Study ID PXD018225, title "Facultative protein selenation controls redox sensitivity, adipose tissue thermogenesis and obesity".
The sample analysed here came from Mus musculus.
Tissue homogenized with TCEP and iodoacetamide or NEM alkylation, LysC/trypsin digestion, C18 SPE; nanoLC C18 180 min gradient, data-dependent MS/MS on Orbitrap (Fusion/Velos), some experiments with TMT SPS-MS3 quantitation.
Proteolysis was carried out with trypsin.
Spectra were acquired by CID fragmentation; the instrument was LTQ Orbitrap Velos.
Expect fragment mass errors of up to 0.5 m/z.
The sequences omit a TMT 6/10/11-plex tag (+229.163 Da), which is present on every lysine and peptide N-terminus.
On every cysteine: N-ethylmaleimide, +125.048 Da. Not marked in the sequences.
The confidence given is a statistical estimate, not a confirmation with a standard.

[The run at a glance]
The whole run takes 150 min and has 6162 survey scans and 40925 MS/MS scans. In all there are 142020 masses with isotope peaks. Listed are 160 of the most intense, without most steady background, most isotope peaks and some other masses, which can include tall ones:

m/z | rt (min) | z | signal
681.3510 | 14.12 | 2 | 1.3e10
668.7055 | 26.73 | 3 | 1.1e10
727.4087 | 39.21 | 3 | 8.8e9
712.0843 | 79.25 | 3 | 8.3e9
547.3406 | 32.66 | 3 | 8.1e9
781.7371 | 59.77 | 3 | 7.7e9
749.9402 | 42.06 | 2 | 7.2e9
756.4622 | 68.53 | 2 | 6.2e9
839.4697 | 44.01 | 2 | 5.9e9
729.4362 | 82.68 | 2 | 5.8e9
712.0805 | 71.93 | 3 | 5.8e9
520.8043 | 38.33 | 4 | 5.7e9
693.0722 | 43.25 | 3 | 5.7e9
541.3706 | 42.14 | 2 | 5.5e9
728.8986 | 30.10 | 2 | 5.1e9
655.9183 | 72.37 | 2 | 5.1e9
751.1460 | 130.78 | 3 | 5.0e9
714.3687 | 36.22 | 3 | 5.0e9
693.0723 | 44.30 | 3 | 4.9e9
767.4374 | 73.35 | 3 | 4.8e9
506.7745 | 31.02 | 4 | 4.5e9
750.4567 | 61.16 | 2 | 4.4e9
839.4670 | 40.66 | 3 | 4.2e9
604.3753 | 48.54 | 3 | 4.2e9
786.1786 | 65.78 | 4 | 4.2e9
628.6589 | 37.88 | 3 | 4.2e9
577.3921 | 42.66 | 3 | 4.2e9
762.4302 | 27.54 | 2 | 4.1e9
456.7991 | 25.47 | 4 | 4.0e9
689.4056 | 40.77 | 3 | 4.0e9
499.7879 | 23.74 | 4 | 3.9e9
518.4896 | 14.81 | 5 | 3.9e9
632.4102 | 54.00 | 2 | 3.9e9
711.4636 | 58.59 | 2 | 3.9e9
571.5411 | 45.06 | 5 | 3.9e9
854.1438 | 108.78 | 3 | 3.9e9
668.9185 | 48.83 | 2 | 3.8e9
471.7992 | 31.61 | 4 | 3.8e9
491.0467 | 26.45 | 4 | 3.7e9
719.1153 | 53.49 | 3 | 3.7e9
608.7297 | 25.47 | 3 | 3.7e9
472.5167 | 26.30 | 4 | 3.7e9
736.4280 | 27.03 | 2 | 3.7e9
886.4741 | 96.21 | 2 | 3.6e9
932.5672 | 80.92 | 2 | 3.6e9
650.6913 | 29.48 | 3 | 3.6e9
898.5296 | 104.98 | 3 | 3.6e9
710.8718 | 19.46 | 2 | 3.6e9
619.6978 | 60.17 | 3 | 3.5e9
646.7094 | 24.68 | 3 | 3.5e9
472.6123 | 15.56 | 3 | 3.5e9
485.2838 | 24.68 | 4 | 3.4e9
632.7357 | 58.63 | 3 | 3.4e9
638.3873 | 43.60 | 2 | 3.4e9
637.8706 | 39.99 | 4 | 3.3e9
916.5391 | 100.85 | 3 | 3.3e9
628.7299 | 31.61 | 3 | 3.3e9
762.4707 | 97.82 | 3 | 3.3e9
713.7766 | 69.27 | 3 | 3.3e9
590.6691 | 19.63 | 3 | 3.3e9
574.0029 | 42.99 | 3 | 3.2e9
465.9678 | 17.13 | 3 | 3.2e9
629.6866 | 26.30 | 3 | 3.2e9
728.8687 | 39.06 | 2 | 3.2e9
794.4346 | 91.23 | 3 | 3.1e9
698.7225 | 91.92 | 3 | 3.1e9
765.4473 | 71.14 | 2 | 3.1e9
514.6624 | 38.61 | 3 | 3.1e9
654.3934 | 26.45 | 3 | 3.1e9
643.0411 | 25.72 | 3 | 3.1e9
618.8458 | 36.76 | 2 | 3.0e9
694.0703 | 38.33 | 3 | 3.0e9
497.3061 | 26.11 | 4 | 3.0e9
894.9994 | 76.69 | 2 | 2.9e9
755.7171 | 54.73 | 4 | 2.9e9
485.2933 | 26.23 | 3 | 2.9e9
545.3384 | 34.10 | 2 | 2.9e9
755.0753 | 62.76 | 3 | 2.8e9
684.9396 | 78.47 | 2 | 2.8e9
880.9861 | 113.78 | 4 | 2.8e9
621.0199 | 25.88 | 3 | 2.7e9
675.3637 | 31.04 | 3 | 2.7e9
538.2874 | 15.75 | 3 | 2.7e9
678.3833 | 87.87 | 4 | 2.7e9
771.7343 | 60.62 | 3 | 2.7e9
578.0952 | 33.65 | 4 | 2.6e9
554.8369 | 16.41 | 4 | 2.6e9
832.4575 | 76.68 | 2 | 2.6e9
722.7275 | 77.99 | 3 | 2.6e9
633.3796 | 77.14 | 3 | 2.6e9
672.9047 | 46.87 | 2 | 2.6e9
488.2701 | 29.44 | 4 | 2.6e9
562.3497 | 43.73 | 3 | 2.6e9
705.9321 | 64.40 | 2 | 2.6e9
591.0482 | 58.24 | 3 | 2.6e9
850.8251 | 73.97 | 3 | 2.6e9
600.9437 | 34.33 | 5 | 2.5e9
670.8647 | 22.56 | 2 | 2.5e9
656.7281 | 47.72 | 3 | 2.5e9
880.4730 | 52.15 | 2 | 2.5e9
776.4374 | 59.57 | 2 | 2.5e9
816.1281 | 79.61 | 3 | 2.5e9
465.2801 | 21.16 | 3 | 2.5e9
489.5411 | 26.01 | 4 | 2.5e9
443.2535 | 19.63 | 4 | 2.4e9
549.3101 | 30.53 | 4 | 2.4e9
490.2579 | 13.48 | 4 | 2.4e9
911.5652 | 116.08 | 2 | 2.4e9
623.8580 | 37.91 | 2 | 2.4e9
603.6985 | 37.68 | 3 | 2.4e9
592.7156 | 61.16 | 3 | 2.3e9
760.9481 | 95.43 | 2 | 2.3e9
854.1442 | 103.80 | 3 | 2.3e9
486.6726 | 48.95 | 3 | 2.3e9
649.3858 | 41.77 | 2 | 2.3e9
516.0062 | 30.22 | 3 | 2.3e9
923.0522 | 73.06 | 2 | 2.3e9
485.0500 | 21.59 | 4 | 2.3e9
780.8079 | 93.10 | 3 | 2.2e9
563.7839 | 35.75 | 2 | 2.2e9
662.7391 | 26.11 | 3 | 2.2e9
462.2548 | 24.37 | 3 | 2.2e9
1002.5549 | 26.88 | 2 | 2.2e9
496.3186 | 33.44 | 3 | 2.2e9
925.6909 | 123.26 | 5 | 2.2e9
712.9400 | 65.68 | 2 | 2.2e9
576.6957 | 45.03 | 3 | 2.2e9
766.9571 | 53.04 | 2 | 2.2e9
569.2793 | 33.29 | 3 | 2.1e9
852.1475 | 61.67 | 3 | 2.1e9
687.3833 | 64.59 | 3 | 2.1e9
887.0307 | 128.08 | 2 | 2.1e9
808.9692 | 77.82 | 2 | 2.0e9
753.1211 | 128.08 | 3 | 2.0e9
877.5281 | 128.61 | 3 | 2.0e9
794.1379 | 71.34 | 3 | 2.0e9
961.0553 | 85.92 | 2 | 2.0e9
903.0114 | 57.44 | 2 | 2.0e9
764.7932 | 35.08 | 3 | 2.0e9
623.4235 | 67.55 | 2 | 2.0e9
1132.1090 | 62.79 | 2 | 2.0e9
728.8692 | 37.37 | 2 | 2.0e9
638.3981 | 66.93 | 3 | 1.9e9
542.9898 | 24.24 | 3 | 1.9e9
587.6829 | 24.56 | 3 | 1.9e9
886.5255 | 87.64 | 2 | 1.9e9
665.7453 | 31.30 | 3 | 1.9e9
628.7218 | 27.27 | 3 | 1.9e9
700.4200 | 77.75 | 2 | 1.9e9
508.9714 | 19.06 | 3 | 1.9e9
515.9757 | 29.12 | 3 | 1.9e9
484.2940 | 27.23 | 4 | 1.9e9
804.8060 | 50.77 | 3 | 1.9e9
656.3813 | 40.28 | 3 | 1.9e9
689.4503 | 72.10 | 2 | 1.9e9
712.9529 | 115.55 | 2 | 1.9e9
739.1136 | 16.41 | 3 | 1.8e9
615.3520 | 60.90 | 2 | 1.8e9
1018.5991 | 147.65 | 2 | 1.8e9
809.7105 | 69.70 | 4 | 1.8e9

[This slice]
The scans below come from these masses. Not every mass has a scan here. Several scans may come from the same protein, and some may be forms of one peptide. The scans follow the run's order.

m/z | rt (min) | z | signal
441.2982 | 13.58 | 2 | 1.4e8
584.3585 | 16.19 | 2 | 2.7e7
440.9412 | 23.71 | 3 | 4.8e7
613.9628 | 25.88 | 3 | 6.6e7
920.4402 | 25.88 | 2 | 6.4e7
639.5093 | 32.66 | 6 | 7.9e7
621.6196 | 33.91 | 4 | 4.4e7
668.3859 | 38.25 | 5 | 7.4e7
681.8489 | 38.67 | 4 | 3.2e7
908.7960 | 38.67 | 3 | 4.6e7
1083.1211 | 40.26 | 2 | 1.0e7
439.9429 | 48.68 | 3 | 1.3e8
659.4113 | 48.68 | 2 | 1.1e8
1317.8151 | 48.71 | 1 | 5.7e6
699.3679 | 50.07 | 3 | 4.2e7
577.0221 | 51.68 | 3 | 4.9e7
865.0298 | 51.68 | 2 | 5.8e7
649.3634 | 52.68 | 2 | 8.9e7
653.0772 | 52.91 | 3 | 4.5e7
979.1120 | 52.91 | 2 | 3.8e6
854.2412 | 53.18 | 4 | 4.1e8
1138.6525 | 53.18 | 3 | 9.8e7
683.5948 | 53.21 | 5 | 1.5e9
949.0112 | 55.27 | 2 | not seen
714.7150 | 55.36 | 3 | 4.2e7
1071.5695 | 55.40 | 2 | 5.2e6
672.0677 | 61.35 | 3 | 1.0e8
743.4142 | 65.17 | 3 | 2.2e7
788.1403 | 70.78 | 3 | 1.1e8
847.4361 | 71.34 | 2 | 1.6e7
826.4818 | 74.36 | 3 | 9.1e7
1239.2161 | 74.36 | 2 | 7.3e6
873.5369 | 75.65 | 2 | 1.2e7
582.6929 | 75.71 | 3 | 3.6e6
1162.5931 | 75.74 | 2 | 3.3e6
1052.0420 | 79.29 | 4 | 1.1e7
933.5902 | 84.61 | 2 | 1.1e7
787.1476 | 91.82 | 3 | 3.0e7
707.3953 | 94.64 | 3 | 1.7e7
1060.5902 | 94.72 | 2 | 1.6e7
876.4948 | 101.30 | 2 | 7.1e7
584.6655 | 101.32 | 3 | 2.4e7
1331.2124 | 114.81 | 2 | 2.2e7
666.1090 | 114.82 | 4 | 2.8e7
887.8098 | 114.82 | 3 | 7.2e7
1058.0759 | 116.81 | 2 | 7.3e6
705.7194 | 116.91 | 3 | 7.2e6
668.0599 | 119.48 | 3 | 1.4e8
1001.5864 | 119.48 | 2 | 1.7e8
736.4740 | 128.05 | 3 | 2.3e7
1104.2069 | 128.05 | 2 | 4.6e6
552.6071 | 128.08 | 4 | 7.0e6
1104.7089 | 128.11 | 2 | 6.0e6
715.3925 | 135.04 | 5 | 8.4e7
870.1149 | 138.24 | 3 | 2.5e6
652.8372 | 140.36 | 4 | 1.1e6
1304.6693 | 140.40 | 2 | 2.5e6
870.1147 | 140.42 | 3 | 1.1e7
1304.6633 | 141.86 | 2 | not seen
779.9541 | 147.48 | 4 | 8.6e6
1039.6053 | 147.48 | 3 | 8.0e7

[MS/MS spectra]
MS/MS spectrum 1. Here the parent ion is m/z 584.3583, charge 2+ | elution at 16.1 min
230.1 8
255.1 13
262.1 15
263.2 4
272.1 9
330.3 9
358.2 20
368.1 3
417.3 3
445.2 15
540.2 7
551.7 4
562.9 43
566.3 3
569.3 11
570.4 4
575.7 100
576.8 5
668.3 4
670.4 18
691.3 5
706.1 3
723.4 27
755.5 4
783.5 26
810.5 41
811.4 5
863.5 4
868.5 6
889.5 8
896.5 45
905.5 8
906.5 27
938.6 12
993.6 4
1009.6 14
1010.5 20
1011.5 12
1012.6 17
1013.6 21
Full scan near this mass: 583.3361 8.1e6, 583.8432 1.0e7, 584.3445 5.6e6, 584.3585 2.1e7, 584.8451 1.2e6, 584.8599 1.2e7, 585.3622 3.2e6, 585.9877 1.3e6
Fragment matches:
575.7,parent-H2O²⁺
896.5,b6
810.5,y7
723.4,y6
783.5,b5
358.2,b1
670.4,b4
445.2,b2
255.1,y2-NH3
330.3,a1
272.1,y2
868.5,a6
811.4,y7 M+1
993.6,b7
755.5,a5
368.1,y3-NH3
417.3,a2
Candidate: QSPQLLPR (99%)
Protein: Metaxin (Mtx3, D3YTP3)

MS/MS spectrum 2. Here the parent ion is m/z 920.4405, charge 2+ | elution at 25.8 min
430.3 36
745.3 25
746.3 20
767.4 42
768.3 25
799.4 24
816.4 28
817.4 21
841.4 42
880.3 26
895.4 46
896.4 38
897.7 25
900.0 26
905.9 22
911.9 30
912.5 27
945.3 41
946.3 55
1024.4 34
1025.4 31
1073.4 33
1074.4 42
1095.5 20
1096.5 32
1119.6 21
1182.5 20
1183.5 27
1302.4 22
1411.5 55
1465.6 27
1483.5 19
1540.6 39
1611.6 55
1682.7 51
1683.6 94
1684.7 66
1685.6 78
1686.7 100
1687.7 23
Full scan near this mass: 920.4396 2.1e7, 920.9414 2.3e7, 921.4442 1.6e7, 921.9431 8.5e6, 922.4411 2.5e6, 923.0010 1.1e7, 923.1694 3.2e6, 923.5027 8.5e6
Fragment matches:
895.4,y4
767.4,y3
945.3,b6
430.3,b2
1024.4,y5
1073.4,b7
816.4,b5
745.3,b4
768.3,y3 M+1
1182.5,y7
1095.5,y6
Candidate: AECSAEQCYK (99%)
Protein: NADP-dependent malic enzyme (Me1, P06801)

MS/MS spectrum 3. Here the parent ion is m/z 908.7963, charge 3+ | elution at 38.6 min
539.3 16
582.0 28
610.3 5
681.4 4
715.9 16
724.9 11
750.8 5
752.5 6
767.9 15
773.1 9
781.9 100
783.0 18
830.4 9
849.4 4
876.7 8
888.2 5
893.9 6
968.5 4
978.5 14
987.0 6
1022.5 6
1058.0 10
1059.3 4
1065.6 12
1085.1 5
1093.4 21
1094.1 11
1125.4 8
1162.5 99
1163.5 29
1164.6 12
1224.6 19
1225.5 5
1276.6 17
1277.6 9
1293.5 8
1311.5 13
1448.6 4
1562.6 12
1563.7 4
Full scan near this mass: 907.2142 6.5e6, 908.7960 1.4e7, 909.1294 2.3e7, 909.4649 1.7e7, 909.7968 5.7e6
Fragment matches:
781.9,b13²⁺
1162.5,y12
1163.5,y12 M+1
582.0,y12²⁺
1093.4,b20²⁺
1224.6,b10
1276.6,y13
539.3,y5
715.9,b12-H2O²⁺
978.5,b8
1311.5,b11
1065.6,y11
1562.6,b13
724.9,b12²⁺
1058.0,b19²⁺ or y21-H2O²⁺
773.1,b13-H2O²⁺
1277.6,y13 M+1
830.4,b14²⁺
1125.4,b9
1293.5,b11-H2O
1022.5,b18²⁺
987.0,b17²⁺
752.5,y8
750.8,y15²⁺
610.3,y6
1225.5,b10 M+1
968.5,y10
681.4,y7
1563.7,b13 M+1
1448.6,b12
849.4,b7
Candidate: GSMSSGLEFVSHNPPSEAAAPPVAR (99%)
Protein: Ataxin-2 (Atxn2, O70305)

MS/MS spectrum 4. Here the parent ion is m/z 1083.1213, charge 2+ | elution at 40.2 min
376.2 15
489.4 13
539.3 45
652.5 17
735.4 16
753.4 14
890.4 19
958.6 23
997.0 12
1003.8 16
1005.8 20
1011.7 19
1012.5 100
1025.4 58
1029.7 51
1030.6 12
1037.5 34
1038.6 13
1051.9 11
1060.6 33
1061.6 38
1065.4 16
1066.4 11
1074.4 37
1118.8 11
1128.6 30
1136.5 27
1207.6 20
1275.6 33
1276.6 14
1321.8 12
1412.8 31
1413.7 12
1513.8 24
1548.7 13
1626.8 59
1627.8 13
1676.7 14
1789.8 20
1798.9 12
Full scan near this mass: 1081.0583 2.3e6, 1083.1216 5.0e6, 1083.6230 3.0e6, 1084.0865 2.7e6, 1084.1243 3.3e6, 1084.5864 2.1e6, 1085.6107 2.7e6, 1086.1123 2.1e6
Fragment matches:
1626.8,y12
1029.7,y7
539.3,b3
1074.4,parent-H2O²⁺
1037.5,b7
1275.6,y9
1412.8,y10
1128.6,y8
1136.5,b8
1513.8,y11
958.6,y6
1789.8,b14
1207.6,b9
890.4,b6
652.5,b4 or b10-H2O²⁺
735.4,b5-H2O
376.2,y1
1676.7,b13
1276.6,y9 M+1
753.4,b5
1038.6,b7 M+1
489.4,y2
1627.8,y12 M+1
1548.7,b12
1413.7,y10 M+1
1321.8,b10
1030.6,y7 M+1
1798.9,y14
Candidate: HGDLTHFVANNLQLK (99%)
Protein: BLOC-1-related complex subunit 6 (Borcs6, Q9D6W8)

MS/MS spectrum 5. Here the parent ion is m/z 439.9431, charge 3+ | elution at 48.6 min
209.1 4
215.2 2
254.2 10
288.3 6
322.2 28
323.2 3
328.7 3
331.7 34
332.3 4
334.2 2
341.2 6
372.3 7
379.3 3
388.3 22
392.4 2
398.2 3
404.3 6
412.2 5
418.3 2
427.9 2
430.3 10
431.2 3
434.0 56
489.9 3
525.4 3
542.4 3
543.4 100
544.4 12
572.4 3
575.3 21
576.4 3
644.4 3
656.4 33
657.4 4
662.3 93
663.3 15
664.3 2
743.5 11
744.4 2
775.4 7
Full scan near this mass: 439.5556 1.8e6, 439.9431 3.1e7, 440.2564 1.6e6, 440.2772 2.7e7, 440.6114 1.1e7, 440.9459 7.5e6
Fragment matches:
543.4,b3
662.3,y6
434.0,parent-H2O³⁺
331.7,y6²⁺
656.4,b4
388.3,y7²⁺
575.3,y5
663.3,y6 M+1
544.4,b3 M+1
743.5,b5
430.3,b2
372.3,b5²⁺
775.4,y7
288.3,y5²⁺
657.4,b4 M+1
576.4,y5 M+1
644.4,y6-H2O
525.4,b3-H2O
379.3,y7-H2O²⁺
572.4,b9²⁺
431.2,b2 M+1
744.4,b5 M+1
Candidate: VTLISPFVGR (99%)
Protein: Transaldolase (Taldo1, Q93092)

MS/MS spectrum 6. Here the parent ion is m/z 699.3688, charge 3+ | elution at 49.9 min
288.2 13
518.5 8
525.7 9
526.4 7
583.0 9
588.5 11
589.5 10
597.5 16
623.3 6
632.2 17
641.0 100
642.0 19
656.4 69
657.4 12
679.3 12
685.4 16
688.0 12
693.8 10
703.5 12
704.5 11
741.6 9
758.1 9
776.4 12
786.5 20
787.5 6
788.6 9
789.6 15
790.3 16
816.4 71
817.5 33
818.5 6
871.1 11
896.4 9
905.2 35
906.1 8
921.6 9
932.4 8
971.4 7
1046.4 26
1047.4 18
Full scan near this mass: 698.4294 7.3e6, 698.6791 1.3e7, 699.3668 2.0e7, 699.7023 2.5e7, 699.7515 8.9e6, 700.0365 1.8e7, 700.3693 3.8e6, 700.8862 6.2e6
Fragment matches:
641.0,y10²⁺
816.4,b6
905.2,b14²⁺
817.5,b6 M+1
1046.4,y8
1047.4,y8 M+1
685.4,b5-H2O
790.3,b12²⁺
288.2,y2
688.0,b10-H2O²⁺
703.5,b5
693.8,parent-H2O³⁺
583.0,b9²⁺
525.7,b8²⁺
788.6,a6
932.4,y7
518.5,y4
Candidate: IFVGGIPHNCGETELR (99%)
Protein: DAZ-associated protein 1 (Dazap1, Q9JII5)

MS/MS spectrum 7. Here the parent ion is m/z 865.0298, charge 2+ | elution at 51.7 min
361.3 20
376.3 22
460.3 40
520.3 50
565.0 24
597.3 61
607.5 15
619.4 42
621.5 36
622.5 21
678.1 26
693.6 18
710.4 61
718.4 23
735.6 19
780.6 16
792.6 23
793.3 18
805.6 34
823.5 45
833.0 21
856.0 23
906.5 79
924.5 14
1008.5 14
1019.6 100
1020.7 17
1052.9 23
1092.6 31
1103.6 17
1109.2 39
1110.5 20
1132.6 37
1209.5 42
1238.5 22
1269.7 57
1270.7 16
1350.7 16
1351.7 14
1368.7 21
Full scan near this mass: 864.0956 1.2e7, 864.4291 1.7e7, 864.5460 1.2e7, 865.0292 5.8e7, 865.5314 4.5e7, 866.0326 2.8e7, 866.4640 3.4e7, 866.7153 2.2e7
Fragment matches:
1019.6,y8
906.5,y7
597.3,b3
710.4,b4
1269.7,y10
520.3,y3
823.5,b5
619.4,y4
460.3,b2
1132.6,y9
805.6,y6
1092.6,b8-H2O
718.4,y5
856.0,parent-H2O²⁺
376.3,y1
1368.7,y11
1110.5,b8
361.3,b1
1020.7,y8 M+1
1350.7,y11-H2O
1270.7,y10 M+1
924.5,b6
1351.7,y11-H2O M+1
Candidate: MVHILTSVVGSK (99%)
Protein: Ataxin-2 (Atxn2, O70305)

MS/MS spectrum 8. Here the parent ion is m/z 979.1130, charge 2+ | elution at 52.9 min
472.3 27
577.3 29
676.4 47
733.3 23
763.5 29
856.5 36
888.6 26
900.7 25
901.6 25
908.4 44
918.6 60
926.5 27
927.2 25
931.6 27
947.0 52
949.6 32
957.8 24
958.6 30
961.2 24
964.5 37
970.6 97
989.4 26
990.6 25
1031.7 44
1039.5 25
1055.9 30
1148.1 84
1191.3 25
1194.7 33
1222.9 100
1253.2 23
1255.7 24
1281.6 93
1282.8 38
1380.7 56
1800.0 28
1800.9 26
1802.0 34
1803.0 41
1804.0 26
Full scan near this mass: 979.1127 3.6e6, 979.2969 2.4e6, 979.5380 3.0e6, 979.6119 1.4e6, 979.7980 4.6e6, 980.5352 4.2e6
Fragment matches:
970.6,parent-H2O²⁺
1281.6,y7
918.6,y4
1380.7,y8
676.4,b4
1031.7,y5
908.4,b6-H2O
1282.8,y7 M+1
1194.7,y6
577.3,b3
763.5,b5
926.5,b6
901.6,y4-NH3
900.7,y4-H2O
1039.5,b7
Candidate: SFLVSYIANKK (99%)
Protein: Glutamine--tRNA ligase (Qars1, Q8BML9)

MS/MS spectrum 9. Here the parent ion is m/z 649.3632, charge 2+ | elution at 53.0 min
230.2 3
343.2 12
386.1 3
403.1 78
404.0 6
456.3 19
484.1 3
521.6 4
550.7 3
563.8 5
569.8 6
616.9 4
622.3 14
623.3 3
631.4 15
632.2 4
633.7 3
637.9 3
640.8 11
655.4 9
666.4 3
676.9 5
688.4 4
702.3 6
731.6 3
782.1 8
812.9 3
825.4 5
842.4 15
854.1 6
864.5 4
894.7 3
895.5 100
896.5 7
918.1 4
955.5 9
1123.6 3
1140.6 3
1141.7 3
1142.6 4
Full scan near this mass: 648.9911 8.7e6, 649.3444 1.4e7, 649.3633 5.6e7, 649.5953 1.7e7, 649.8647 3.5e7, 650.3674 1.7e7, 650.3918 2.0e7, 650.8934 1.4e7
Fragment matches:
895.5,b6
403.1,y2
456.3,b2
842.4,y6
343.2,b1
955.5,y7
896.5,b6 M+1
404.0,y2 M+1
666.4,b4
386.1,y2-NH3
1123.6,b7
Candidate: LLPLNDCR (99%)
Protein: Cofilin-2 (Cfl2, P45591)

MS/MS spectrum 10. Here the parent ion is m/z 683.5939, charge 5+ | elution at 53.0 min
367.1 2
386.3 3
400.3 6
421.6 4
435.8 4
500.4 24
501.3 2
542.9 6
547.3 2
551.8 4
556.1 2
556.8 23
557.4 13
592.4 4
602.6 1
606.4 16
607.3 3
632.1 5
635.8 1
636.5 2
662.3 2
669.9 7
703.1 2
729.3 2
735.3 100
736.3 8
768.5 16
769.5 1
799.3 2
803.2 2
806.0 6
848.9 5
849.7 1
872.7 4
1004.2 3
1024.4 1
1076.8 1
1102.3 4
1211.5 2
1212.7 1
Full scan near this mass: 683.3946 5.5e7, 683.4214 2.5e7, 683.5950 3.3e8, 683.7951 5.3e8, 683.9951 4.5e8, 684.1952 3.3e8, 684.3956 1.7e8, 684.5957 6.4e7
Fragment matches:
735.3,y14³⁺
500.4,b6²⁺
556.8,b7²⁺
606.4,b8²⁺
768.5,y15³⁺
669.9,y12³⁺
400.3,b4²⁺
632.1,y5²⁺
848.9,y17³⁺
872.7,y18³⁺
1102.3,y14²⁺
435.8,b5²⁺
1004.2,y12²⁺
803.2,y8²⁺
1211.5,b8
1212.7,b8 M+1
Candidate: GCFHAEIVPVTTTVLNDKGDKK (99%)
Protein: 3-ketoacyl-CoA thiolase B, peroxisomal (Acaa1b, Q8VCH0)

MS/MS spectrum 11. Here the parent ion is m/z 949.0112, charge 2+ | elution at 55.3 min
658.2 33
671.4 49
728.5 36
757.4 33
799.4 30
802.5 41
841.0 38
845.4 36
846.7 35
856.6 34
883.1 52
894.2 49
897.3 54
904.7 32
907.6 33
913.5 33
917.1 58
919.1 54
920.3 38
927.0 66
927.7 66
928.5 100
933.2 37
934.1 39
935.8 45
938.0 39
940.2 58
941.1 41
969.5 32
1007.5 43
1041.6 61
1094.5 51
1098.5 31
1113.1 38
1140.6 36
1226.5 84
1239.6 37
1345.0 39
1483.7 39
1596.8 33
Fragment matches:
928.5,b7
1226.5,y11
1041.6,b8
940.2,parent-H2O²⁺
671.4,b4
1483.7,y13
728.5,b5
1140.6,b9
856.6,y7
658.2,y5
1596.8,y14
757.4,y6
969.5,y8
1098.5,y9
799.4,b6
Candidate: ALQEGAEIVVCTPGR (99%)
Protein: ATP-dependent RNA helicase DDX42 (Ddx42, Q810A7)

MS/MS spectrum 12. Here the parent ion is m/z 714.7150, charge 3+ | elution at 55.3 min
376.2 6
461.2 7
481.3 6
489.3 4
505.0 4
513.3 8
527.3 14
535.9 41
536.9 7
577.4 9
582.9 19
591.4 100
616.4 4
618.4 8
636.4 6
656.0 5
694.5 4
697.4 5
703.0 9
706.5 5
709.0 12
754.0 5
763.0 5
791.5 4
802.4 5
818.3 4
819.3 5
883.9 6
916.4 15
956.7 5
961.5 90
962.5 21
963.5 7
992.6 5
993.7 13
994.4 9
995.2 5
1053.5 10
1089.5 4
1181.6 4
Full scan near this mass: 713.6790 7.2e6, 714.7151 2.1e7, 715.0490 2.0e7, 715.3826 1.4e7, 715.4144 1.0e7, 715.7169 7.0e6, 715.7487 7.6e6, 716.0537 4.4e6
Fragment matches:
591.4,b8²⁺
961.5,y5
962.5,y5 M+1
916.4,b6
527.3,b7²⁺
709.0,parent-H2O³⁺
1053.5,b7
618.4,y3-H2O
376.2,y1
481.3,y5²⁺
636.4,y3
802.4,b5
754.0,b10²⁺
1089.5,y6
616.4,b4
818.3,b11-H2O²⁺
489.3,y2
1181.6,b8
Candidate: EGSIWNHQPCFLK (99%)
Protein: Vesicular integral-membrane protein VIP36 (Lman2, Q9DBH5)

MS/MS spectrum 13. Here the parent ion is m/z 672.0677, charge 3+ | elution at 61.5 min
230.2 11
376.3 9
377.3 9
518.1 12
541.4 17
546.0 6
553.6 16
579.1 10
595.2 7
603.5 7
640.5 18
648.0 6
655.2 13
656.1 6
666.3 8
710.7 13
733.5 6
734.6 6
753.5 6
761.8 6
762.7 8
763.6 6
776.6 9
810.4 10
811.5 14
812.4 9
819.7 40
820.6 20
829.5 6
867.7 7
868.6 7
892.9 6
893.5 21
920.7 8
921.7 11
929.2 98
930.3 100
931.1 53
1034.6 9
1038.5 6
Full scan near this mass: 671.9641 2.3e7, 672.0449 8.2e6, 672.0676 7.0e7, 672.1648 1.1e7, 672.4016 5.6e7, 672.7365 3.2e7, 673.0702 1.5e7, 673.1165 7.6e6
Fragment matches:
819.7,y12²⁺
553.6,y6²⁺
710.7,y10²⁺
518.1,y5²⁺ or y11³⁺
810.4,b6
1034.6,y5
376.3,y1
666.3,parent-H2O³⁺
595.2,b3
733.5,y2
Candidate: FSMGSAVAGMLKK (99%)
Protein: Complex I assembly factor ACAD9, mitochondrial (Acad9, Q8JZN5)

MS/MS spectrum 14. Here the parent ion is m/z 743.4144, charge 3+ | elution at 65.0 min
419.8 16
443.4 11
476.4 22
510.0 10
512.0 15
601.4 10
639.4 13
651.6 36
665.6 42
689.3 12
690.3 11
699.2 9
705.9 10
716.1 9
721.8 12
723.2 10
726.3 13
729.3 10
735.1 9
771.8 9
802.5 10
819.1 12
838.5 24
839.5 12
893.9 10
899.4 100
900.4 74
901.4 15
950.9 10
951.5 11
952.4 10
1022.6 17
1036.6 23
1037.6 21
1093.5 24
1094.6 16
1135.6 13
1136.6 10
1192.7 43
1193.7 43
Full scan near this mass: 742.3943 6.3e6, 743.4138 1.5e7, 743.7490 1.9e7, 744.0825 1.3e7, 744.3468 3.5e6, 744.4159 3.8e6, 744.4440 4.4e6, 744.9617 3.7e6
Fragment matches:
899.4,y8
900.4,y8 M+1
1192.7,b11
665.6,b12²⁺
1093.5,y10
838.5,b7
1036.6,y9
1022.6,b9
1094.6,y10 M+1
1135.6,b10
639.4,y12²⁺
839.5,b7 M+1
689.3,y6
951.5,b8
1136.6,b10 M+1
802.5,y7
893.9,y18²⁺
950.9,y19²⁺
Candidate: VNPLGGAIALGHPLGCTGAR (99%)
Protein: 3-ketoacyl-CoA thiolase B, peroxisomal (Acaa1b, Q8VCH0) (or a close relative)

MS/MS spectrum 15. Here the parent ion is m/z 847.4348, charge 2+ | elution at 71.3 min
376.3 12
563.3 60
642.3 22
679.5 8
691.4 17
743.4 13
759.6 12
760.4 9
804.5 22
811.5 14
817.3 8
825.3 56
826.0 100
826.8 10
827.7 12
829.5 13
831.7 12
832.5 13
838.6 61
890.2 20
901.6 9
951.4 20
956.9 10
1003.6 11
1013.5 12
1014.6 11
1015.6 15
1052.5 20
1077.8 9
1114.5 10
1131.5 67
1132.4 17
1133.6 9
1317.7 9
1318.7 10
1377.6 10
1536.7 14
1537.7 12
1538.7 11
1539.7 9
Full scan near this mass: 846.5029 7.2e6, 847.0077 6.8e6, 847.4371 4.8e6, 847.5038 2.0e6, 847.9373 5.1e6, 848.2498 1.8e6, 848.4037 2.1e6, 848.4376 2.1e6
Fragment matches:
1131.5,y9
838.6,parent-H2O²⁺
563.3,b3
642.3,y5
804.5,b5
1052.5,b7
951.4,b6
890.2,y7
1132.4,y9 M+1
691.4,b4
743.4,y6
1003.6,y8
1114.5,y9-NH3
1377.6,y11
Candidate: SMDQLFTPSWPR (99%)
Protein: Divergent protein kinase domain 1A (Dipk1a, Q9D6I7)

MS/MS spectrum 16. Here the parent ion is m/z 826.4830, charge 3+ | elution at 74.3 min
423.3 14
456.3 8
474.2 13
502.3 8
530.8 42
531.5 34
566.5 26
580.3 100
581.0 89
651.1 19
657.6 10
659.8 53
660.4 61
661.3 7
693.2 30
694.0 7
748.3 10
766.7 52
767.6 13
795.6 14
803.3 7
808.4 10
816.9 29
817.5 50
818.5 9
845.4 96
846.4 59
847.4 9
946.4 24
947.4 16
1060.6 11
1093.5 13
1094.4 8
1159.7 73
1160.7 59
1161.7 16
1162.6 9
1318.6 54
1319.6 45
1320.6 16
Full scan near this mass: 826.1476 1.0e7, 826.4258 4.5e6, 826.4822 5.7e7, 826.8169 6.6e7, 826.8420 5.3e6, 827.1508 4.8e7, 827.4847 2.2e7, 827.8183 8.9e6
Fragment matches:
580.3,b7²⁺
845.4,y5
1159.7,b7
1160.7,b7 M+1
846.4,y5 M+1
1318.6,y10
659.8,y10²⁺
766.7,b11²⁺
1319.6,y10 M+1
530.8,b6²⁺
693.2,b10²⁺
816.9,b12²⁺
946.4,y6
651.1,y10-H2O²⁺ or y10-NH3²⁺
947.4,y6 M+1
423.3,y5²⁺
474.2,y6²⁺
1093.5,y7
1060.6,b6
748.3,y4
657.6,b9²⁺
808.4,b12-NH3²⁺ or b12-H2O²⁺
502.3,b5²⁺
1094.4,y7 M+1
Candidate: KGVLFGVPGAFTPGCSK (99%)
Protein: Peroxiredoxin-5, mitochondrial (Prdx5, P99029)

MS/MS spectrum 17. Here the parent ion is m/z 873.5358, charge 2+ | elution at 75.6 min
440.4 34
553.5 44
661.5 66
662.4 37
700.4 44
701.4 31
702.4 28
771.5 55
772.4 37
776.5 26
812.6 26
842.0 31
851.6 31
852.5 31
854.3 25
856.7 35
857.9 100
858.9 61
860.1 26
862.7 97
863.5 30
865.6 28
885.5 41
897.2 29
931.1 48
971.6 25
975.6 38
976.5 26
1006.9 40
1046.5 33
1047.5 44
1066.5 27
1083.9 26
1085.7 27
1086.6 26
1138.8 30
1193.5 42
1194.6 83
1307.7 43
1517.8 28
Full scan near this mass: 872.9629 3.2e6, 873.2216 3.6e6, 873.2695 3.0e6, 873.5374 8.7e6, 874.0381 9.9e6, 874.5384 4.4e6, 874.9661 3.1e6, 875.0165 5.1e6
Fragment matches:
862.7,y6
661.5,y4
771.5,b5
553.5,b3
700.4,b4
1193.5,y9
975.6,y7
662.4,y4 M+1
440.4,b2
1046.5,y8
863.5,y6 M+1
1085.7,b8
976.5,y7 M+1
971.6,b7
Candidate: PIIFALSNPTSK (99%)
Protein: NADP-dependent malic enzyme (Me1, P06801)

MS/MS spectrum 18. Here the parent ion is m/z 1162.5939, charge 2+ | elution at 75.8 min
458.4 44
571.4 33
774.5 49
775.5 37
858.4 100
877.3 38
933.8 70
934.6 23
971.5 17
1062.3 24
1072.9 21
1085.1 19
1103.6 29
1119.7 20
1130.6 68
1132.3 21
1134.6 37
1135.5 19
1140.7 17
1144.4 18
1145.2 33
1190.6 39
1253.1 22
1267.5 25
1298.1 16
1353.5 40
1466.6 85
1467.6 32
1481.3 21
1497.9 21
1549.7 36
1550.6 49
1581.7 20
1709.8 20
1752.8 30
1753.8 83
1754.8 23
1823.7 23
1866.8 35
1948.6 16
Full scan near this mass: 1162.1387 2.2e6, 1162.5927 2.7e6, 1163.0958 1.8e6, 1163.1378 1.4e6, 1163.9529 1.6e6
Fragment matches:
858.4,b7
1466.6,y9
1353.5,y8
1190.6,y7
1134.6,b9
1467.6,y9 M+1
1103.6,y6
1823.7,y13
1709.8,y12
1581.7,y10
1135.5,b9 M+1
971.5,b8
Candidate: ASLNGADIYSGCCTLK (99%)
Protein: Heterogeneous nuclear ribonucleoprotein L (Hnrnpl, Q8R081)

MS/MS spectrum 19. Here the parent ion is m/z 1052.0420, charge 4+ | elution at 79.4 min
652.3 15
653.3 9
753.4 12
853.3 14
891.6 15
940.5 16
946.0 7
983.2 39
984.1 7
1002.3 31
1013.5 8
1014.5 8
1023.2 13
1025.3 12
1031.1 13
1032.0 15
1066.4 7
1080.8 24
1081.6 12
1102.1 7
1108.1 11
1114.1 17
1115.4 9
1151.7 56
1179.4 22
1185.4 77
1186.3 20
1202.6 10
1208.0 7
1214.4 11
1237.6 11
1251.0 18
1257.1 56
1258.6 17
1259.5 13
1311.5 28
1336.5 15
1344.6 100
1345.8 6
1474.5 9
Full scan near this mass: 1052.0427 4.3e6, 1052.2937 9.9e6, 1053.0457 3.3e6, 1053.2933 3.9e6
Fragment matches:
1185.4,b18²⁺ or b28³⁺
1151.7,b27³⁺
1257.1,b30³⁺
983.2,b22³⁺
1002.3,b23³⁺
1080.8,b16²⁺
1258.6,y11
1336.5,b20²⁺
652.3,y5
1031.1,b24³⁺
1023.2,y17²⁺
1259.5,y11 M+1
753.4,y6
1013.5,y8
Candidate: EHSLIKPYQGVGSSSMPLWDFQGSTM(ox)LTSQYVR selected as M+1 (85%)
Protein: Vesicular integral-membrane protein VIP36 (Lman2, Q9DBH5)

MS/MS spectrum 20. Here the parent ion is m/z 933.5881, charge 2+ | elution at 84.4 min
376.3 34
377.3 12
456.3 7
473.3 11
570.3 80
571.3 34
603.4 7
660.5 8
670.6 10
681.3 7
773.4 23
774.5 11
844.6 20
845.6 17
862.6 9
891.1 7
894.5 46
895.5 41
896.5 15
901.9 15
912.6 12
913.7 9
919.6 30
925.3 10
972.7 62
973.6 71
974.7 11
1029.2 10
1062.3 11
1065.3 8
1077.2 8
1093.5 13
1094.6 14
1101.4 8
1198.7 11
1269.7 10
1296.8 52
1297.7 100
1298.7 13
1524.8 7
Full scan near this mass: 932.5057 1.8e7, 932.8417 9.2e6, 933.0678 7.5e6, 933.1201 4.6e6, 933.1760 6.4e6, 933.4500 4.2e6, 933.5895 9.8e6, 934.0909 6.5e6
Fragment matches:
570.3,y3
972.7,b7
1296.8,b10
894.5,y6
571.3,y3 M+1
376.3,y1
773.4,b5
844.6,b6
1093.5,y8
774.5,b5 M+1
473.3,y2
660.5,b4
603.4,b3
Candidate: LLFGIAQPQVPPK (99%)
Protein: GPI-anchor transamidase component PIGS (Pigs, Q6PD26)

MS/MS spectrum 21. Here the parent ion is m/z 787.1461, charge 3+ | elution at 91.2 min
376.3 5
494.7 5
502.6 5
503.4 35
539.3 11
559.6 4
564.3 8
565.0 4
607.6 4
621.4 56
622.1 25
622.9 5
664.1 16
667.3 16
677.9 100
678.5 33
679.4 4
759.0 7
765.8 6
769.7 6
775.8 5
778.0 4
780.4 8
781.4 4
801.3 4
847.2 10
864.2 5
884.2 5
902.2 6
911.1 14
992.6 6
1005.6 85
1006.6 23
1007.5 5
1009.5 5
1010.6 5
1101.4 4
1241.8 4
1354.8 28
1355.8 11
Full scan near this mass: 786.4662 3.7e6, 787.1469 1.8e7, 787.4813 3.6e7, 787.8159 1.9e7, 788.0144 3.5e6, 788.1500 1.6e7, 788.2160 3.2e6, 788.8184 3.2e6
Fragment matches:
677.9,b7²⁺
1005.6,y6
621.4,b6²⁺
503.4,y6²⁺
1354.8,b7
1006.6,y6 M+1
667.3,y3
911.1,b11²⁺
539.3,y2
1355.8,b7 M+1
847.2,b10²⁺
780.4,y4
564.3,b5²⁺
992.6,b12²⁺
902.2,b11-H2O²⁺
376.3,y1
781.4,y4 M+1
1241.8,b6
Candidate: KFVFFNIPQIQYK (99%)
Protein: Small ribosomal subunit protein mS25 (Mrps25, Q9D125)

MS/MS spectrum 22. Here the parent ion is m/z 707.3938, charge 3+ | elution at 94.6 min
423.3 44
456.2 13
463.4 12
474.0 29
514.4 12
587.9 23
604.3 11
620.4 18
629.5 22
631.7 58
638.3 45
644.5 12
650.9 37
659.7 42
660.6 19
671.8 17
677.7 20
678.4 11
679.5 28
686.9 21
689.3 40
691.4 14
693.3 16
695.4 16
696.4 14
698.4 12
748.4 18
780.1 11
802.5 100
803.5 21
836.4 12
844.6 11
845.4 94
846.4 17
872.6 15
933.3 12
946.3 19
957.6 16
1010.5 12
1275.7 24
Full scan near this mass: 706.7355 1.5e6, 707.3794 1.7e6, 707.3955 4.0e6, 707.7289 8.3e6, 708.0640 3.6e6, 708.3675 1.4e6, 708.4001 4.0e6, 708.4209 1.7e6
Against scan 16, this peptide measures about 357.27 Da lighter. Recurring here: that scan's y4, y5, y5²⁺, y6 and y10²⁺. Moved by the same mass, divided by the ion's charge: scan 16's b7 to 802.5 (b6 here), b10²⁺ to 514.4 (b9²⁺ here), b11²⁺ to 587.9 (b10²⁺ here), b12²⁺ to 638.3 (b11²⁺ here).
Fragment matches:
802.5,b6
845.4,y5
638.3,b11²⁺
423.3,y5²⁺
659.7,y10²⁺
650.9,y10-H2O²⁺
1275.7,b11
587.9,b10²⁺
629.5,b11-H2O²⁺
803.5,b6 M+1
686.9,b12²⁺
946.3,y6
748.4,y4
846.4,y5 M+1
691.4,y3
514.4,b9²⁺
463.4,y2
Candidate: GVLFGVPGAFTPGCSK (90%)
Protein: Peroxiredoxin-5, mitochondrial (Prdx5, P99029)

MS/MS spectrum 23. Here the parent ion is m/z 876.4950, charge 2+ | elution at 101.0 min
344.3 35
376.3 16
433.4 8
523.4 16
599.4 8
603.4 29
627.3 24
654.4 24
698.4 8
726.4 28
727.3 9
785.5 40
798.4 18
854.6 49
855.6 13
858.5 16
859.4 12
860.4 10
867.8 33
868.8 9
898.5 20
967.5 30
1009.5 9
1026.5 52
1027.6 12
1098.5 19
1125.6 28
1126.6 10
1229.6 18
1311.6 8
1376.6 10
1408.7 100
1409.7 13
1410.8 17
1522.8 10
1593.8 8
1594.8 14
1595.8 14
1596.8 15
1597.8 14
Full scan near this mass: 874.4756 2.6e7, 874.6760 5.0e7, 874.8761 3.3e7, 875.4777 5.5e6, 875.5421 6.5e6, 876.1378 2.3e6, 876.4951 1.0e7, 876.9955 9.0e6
Fragment matches:
1408.7,y9
1026.5,y6
854.6,b5
785.5,y4
344.3,b1
867.8,parent-H2O²⁺
967.5,b6
726.4,b4
1125.6,y7
627.3,b3
654.4,y3
898.5,y5
1098.5,b7
1229.6,b8
523.4,y2
376.3,y1
1409.7,y9 M+1
855.6,b5 M+1
1027.6,y6 M+1
1376.6,b9
1126.6,y7 M+1
1009.5,y6-NH3
727.3,b4 M+1
599.4,a3
698.4,a4
1311.6,y8
Candidate: NPWVQIMMFK (99%)
Protein: Small ribosomal subunit protein mS25 (Mrps25, Q9D125)

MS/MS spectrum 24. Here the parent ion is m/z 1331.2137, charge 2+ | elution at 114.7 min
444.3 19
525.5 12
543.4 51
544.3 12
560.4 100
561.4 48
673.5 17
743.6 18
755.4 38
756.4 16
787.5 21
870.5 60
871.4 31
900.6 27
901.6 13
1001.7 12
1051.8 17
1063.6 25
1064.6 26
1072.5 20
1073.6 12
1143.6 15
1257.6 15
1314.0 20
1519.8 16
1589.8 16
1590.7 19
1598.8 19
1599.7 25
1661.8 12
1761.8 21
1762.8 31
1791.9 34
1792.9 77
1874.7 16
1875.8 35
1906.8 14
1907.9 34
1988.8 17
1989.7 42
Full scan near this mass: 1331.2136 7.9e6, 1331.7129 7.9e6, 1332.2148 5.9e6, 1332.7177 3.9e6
Fragment matches:
560.4,y3
870.5,b6
543.4,b3
561.4,y3 M+1
755.4,b5
1791.9,y13
871.4,b6 M+1
900.6,y6
1063.6,y7
1761.8,b13
787.5,y5
1072.5,b8
1598.8,b12
1590.7,y11 M+1
444.3,b2
673.5,y4
1988.8,b15
1589.8,y11
756.4,b5 M+1
1257.6,b10
1143.6,b9
1906.8,y14
901.6,y6 M+1
544.3,b3 M+1
525.5,b3-H2O
1073.6,b8 M+1
1001.7,b7
Candidate: LTVPDDMAANCIYLNIPSK (99%)
Protein: N(G),N(G)-dimethylarginine dimethylaminohydrolase 1 (Ddah1, Q9CWS0)

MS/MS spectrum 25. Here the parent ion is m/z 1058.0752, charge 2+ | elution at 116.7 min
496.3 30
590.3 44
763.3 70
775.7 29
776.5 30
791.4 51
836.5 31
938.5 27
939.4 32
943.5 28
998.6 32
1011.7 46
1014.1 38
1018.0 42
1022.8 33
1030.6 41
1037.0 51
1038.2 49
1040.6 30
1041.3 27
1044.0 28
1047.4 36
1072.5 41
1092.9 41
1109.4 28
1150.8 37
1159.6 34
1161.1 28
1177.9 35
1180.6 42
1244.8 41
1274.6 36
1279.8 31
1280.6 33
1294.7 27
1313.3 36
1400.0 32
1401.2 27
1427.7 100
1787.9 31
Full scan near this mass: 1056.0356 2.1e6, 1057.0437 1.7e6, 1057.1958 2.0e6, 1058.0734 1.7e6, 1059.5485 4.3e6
Fragment matches:
763.3,y10²⁺
590.3,b3
1159.6,b7-H2O
836.5,b5
1279.8,y8
775.7,y5
938.5,y6
Candidate: VFNVFCLYGNVEK (90%)
Protein: Heterogeneous nuclear ribonucleoprotein L (Hnrnpl, Q8R081)

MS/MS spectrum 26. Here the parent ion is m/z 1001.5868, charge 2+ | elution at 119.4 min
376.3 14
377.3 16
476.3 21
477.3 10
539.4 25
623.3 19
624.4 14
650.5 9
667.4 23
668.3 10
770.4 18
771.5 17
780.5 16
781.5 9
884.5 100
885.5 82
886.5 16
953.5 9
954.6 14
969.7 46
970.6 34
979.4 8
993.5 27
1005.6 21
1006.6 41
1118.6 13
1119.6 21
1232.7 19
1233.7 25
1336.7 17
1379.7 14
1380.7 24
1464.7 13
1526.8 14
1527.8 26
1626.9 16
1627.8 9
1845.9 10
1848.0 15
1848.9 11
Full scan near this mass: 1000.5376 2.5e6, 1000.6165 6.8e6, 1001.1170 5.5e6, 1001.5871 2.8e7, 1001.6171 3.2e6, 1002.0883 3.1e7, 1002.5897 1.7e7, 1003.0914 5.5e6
Against scan 21, the neutral mass is about 357.26 Da lighter. Shared peaks include that scan's y1, y2, y3, y4 and y6. Shifted by that mass: scan 21's b6 to 884.5 (b5 here).
Fragment matches:
884.5,b5
539.4,y2
667.4,y3
476.3,b2
1005.6,y6
1232.7,y8
623.3,b3
770.4,b4
377.3,b1
1626.9,b11
780.5,y4
1379.7,y9
376.3,y1
1526.8,y10
1118.6,y7
668.3,y3 M+1
781.5,y4 M+1
1627.8,b11 M+1
979.4,b6-H2O
Candidate: FVFFNIPQIQYK (99%)
Protein: Small ribosomal subunit protein mS25 (Mrps25, Q9D125)

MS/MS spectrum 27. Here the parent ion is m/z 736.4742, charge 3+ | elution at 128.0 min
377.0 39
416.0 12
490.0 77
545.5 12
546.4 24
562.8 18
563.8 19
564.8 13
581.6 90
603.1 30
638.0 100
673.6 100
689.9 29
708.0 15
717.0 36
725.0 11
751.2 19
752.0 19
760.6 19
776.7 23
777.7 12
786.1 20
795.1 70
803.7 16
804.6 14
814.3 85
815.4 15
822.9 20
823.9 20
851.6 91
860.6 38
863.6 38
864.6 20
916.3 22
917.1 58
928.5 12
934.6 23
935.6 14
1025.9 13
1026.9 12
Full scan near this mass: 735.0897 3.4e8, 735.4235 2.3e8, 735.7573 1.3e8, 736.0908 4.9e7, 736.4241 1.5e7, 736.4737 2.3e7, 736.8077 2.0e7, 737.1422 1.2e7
Fragment matches:
863.6,y6
776.7,y5
934.6,y7
864.6,y6 M+1
751.2,b10-H2O²⁺
803.7,b11²⁺
935.6,y7 M+1
777.7,y5 M+1
545.5,b5²⁺
Candidate: LKEFLALASSSLLK (99%)
Protein: Nck-associated protein 1 (Nckap1, P28660)

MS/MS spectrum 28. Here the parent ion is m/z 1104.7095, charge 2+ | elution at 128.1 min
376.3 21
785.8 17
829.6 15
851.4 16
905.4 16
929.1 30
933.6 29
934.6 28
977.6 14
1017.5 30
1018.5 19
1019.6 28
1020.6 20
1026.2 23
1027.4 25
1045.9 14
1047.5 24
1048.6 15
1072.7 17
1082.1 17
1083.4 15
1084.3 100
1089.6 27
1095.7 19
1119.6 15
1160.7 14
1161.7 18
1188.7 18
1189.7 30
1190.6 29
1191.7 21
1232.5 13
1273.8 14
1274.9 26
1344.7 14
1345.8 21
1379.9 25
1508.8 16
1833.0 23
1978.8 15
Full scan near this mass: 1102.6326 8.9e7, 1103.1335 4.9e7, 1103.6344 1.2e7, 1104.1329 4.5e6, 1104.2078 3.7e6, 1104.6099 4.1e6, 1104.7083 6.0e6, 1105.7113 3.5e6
Fragment matches:
1089.6,b5
1047.5,y8
376.3,y1
1072.7,b5-NH3
1048.6,y8 M+1
829.6,b3
1160.7,b6
1273.8,b7
1344.7,b8
Candidate: LKEFLALASSSLLK selected as M+1 (85%)
Protein: Nck-associated protein 1 (Nckap1, P28660)

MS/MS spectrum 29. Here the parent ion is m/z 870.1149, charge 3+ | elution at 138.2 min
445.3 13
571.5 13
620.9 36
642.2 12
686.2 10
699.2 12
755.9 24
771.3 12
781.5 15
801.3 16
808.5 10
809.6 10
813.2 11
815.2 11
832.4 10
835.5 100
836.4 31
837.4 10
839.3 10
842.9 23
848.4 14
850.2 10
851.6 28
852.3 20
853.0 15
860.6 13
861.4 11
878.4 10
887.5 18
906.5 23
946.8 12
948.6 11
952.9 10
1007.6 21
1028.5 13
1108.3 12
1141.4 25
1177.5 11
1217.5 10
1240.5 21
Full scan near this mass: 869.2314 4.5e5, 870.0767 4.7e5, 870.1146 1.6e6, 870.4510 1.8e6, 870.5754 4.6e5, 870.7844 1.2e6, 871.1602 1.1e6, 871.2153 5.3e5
Fragment matches:
835.5,y5
620.9,b8²⁺
836.4,y5 M+1
1141.4,b7
906.5,y6
842.9,b12-H2O²⁺
1007.6,y7
1240.5,b8
887.5,b13²⁺
801.3,b11²⁺
1028.5,b6
445.3,a3
878.4,b13-H2O²⁺
Candidate: GADCCVLVFDVTAPNTFK (90%)
Protein: Ras-related protein Rab-7a (Rab7a, P51150)

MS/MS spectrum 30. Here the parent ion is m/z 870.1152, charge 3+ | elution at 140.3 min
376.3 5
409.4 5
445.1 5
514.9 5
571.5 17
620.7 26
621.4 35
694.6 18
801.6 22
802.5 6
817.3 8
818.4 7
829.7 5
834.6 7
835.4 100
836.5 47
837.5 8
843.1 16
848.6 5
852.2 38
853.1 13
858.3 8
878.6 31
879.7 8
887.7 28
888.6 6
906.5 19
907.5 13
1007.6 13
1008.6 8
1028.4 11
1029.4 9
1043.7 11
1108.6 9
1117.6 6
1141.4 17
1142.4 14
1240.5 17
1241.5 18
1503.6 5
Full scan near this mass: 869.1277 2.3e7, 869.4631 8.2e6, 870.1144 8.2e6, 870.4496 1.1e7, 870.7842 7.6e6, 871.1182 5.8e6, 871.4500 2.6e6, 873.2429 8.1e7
The same precursor as scan 29, but 2 min later. The peaks in common include that scan's b6, b7, b8, b11²⁺, b13²⁺, y5, y6 and y7.
Fragment matches:
835.4,y5
836.5,y5 M+1
852.2,b12²⁺
878.6,b13-H2O²⁺
887.7,b13²⁺
801.6,b11²⁺
906.5,y6
694.6,b9²⁺
571.5,b7²⁺
1240.5,b8
1141.4,b7
843.1,b12-H2O²⁺
1142.4,b7 M+1
907.5,y6 M+1
1007.6,y7
1028.4,b6
1043.7,b16²⁺
1029.4,b6 M+1
1008.6,y7 M+1
445.1,a3
514.9,b6²⁺
376.3,y1
Candidate: GADCCVLVFDVTAPNTFK (90%)
Protein: Ras-related protein Rab-7a (Rab7a, P51150)

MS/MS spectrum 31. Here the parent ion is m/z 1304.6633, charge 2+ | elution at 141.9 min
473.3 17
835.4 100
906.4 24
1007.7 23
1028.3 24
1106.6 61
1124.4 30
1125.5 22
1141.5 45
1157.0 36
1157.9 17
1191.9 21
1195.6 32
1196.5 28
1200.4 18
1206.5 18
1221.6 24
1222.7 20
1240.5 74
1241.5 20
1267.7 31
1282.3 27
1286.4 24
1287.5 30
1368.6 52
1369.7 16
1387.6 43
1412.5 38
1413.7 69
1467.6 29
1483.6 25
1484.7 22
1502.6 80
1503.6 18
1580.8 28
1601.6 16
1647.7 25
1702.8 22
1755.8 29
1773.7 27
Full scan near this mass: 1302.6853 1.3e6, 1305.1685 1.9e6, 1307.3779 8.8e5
Same neutral mass as scan 29, in a different charge state, but 4 min later. Recurring here: that scan's b6, b7, b8, y5 and y6.
Fragment matches:
835.4,y5
1502.6,b10
1240.5,b8
1106.6,y8
1368.6,y10
1141.5,b7
1387.6,b9
1755.8,b13-H2O
1467.6,y11
1580.8,y12
1773.7,b13
906.4,y6
1028.3,b6
1221.6,y9
1702.8,b12
1241.5,b8 M+1
1222.7,y9 M+1
1503.6,b10 M+1
473.3,b3
1601.6,b11
1369.7,y10 M+1
Candidate: GADCCVLVFDVTAPNTFK (99%)
Protein: Ras-related protein Rab-7a (Rab7a, P51150)

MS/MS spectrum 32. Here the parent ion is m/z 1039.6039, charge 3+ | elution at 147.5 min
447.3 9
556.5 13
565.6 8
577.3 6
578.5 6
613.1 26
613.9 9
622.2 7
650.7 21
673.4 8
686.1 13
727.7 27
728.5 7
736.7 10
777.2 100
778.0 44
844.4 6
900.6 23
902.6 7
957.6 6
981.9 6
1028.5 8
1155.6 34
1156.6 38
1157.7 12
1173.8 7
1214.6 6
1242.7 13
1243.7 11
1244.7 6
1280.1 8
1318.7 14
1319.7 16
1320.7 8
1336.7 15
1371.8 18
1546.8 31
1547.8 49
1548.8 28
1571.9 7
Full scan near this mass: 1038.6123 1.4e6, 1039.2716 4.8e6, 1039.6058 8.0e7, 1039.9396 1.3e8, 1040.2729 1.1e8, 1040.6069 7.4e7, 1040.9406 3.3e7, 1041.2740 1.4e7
Fragment matches:
777.2,b14-H2O²⁺
1156.6,y20-H2O²⁺
1155.6,y9
1546.8,y11
727.7,b13-H2O²⁺
1318.7,y10
686.1,b12²⁺
1242.7,b10
1243.7,b10 M+1
736.7,b13²⁺
447.3,y2
673.4,y4
1028.5,b8
981.9,b16²⁺
844.4,b6
578.5,y9²⁺
577.3,b3
957.6,b7
Candidate: IAYPLGLATLGATVCYPAQSVIIAK (90%)
Protein: MICOS complex subunit Mic27 (Apool, Q78IK4)

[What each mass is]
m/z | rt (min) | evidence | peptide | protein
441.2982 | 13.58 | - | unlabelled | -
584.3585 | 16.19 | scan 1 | QSPQLLPR | Mtx3
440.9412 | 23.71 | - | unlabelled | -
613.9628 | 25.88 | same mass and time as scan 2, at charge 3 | AECSAEQCYK | Me1
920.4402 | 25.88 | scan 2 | AECSAEQCYK | Me1
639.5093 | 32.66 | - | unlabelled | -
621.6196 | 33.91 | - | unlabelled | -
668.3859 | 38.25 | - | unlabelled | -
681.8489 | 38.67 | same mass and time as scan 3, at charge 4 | GSMSSGLEFVSHNPPSEAAAPPVAR | Atxn2
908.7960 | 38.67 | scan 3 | GSMSSGLEFVSHNPPSEAAAPPVAR | Atxn2
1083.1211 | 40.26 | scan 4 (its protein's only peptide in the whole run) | HGDLTHFVANNLQLK | Borcs6 (rests on one peptide)
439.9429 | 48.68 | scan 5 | VTLISPFVGR | Taldo1
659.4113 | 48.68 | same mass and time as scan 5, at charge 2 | VTLISPFVGR | Taldo1
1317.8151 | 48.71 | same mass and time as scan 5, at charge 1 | VTLISPFVGR | Taldo1
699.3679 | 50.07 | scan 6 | IFVGGIPHNCGETELR | Dazap1
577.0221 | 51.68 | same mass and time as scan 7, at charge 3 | MVHILTSVVGSK | Atxn2
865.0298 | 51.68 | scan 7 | MVHILTSVVGSK | Atxn2
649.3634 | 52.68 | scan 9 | LLPLNDCR | Cfl2
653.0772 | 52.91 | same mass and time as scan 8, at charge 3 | SFLVSYIANKK | Qars1
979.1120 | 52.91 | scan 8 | SFLVSYIANKK | Qars1
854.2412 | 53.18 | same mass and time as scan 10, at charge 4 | GCFHAEIVPVTTTVLNDKGDKK | Acaa1b
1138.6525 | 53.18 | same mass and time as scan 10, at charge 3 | GCFHAEIVPVTTTVLNDKGDKK | Acaa1b
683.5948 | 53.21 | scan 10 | GCFHAEIVPVTTTVLNDKGDKK | Acaa1b
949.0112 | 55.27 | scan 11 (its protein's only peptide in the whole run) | ALQEGAEIVVCTPGR | Ddx42 (rests on one peptide)
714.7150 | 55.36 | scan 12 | EGSIWNHQPCFLK | Lman2
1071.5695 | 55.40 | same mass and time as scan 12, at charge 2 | EGSIWNHQPCFLK | Lman2
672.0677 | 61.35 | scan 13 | FSMGSAVAGMLKK | Acad9
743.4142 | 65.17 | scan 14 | VNPLGGAIALGHPLGCTGAR | Acaa1b (or a close relative)
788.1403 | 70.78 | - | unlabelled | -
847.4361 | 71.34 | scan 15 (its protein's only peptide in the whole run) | SMDQLFTPSWPR | Dipk1a (rests on one peptide)
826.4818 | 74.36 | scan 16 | KGVLFGVPGAFTPGCSK | Prdx5
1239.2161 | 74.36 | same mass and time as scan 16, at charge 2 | KGVLFGVPGAFTPGCSK | Prdx5
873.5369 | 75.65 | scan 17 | PIIFALSNPTSK | Me1
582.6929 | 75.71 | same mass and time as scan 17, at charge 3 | PIIFALSNPTSK | Me1
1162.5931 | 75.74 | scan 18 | ASLNGADIYSGCCTLK | Hnrnpl
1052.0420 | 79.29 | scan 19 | EHSLIKPYQGVGSSSMPLWDFQGSTM(ox)LTSQYVR selected as M+1 | Lman2
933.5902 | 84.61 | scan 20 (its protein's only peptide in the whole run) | LLFGIAQPQVPPK | Pigs (rests on one peptide)
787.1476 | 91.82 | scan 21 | KFVFFNIPQIQYK | Mrps25
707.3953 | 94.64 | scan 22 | GVLFGVPGAFTPGCSK | Prdx5
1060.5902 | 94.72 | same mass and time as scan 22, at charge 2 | GVLFGVPGAFTPGCSK | Prdx5
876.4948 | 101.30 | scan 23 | NPWVQIMMFK | Mrps25
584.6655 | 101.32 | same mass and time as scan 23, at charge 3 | NPWVQIMMFK | Mrps25
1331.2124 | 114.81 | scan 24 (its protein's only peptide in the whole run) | LTVPDDMAANCIYLNIPSK | Ddah1 (rests on one peptide)
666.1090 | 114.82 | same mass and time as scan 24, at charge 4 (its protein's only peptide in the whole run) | LTVPDDMAANCIYLNIPSK | Ddah1 (rests on one peptide)
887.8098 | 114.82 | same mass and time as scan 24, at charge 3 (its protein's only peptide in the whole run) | LTVPDDMAANCIYLNIPSK | Ddah1 (rests on one peptide)
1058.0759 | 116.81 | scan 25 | VFNVFCLYGNVEK | Hnrnpl
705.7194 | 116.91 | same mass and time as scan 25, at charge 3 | VFNVFCLYGNVEK | Hnrnpl
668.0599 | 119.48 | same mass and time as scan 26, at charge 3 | FVFFNIPQIQYK | Mrps25
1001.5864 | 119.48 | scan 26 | FVFFNIPQIQYK | Mrps25
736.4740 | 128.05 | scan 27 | LKEFLALASSSLLK | Nckap1
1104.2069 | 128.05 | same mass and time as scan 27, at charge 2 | LKEFLALASSSLLK | Nckap1
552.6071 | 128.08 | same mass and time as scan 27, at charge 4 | LKEFLALASSSLLK | Nckap1
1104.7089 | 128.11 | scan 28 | LKEFLALASSSLLK selected as M+1 | Nckap1
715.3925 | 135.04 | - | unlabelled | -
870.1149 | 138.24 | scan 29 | GADCCVLVFDVTAPNTFK | Rab7a
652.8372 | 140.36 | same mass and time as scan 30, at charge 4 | GADCCVLVFDVTAPNTFK | Rab7a
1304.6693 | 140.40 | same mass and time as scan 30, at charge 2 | GADCCVLVFDVTAPNTFK | Rab7a
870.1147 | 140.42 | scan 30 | GADCCVLVFDVTAPNTFK | Rab7a
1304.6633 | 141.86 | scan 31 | GADCCVLVFDVTAPNTFK | Rab7a
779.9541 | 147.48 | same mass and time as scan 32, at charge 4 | IAYPLGLATLGATVCYPAQSVIIAK | Apool
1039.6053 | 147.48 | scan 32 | IAYPLGLATLGATVCYPAQSVIIAK | Apool

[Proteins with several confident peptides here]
- Scans 2 and 17: 2 peptides of NADP-dependent malic enzyme (Me1, P06801). These scans cover residues 401-422 of its 572 residues.
- Scans 3 and 7: 2 peptides of Ataxin-2 (Atxn2, O70305). These scans cover residues 238-249 and 610-634 of its 1285 residues.
- Scans 10 and 14: 2 peptides of 3-ketoacyl-CoA thiolase B, peroxisomal (Acaa1b, Q8VCH0). These scans cover residues 217-238 and 366-385 of its 424 residues. 1 of the peptides could also come from a close relative.
- Scans 12 and 19: 2 peptides of Vesicular integral-membrane protein VIP36 (Lman2, Q9DBH5). These scans cover residues 59-91 and 100-112 of its 358 residues.
- Scans 16 and 22: 2 peptides of Peroxiredoxin-5, mitochondrial (Prdx5, P99029). These scans cover residues 82-98 of its 210 residues.
- Scans 18 and 25: 2 peptides of Heterogeneous nuclear ribonucleoprotein L (Hnrnpl, Q8R081). These scans cover residues 246-261 and 396-408 of its 586 residues.
- Scans 21, 23 and 26: 3 peptides of Small ribosomal subunit protein mS25 (Mrps25, Q9D125). These scans cover residues 46-68 of its 171 residues.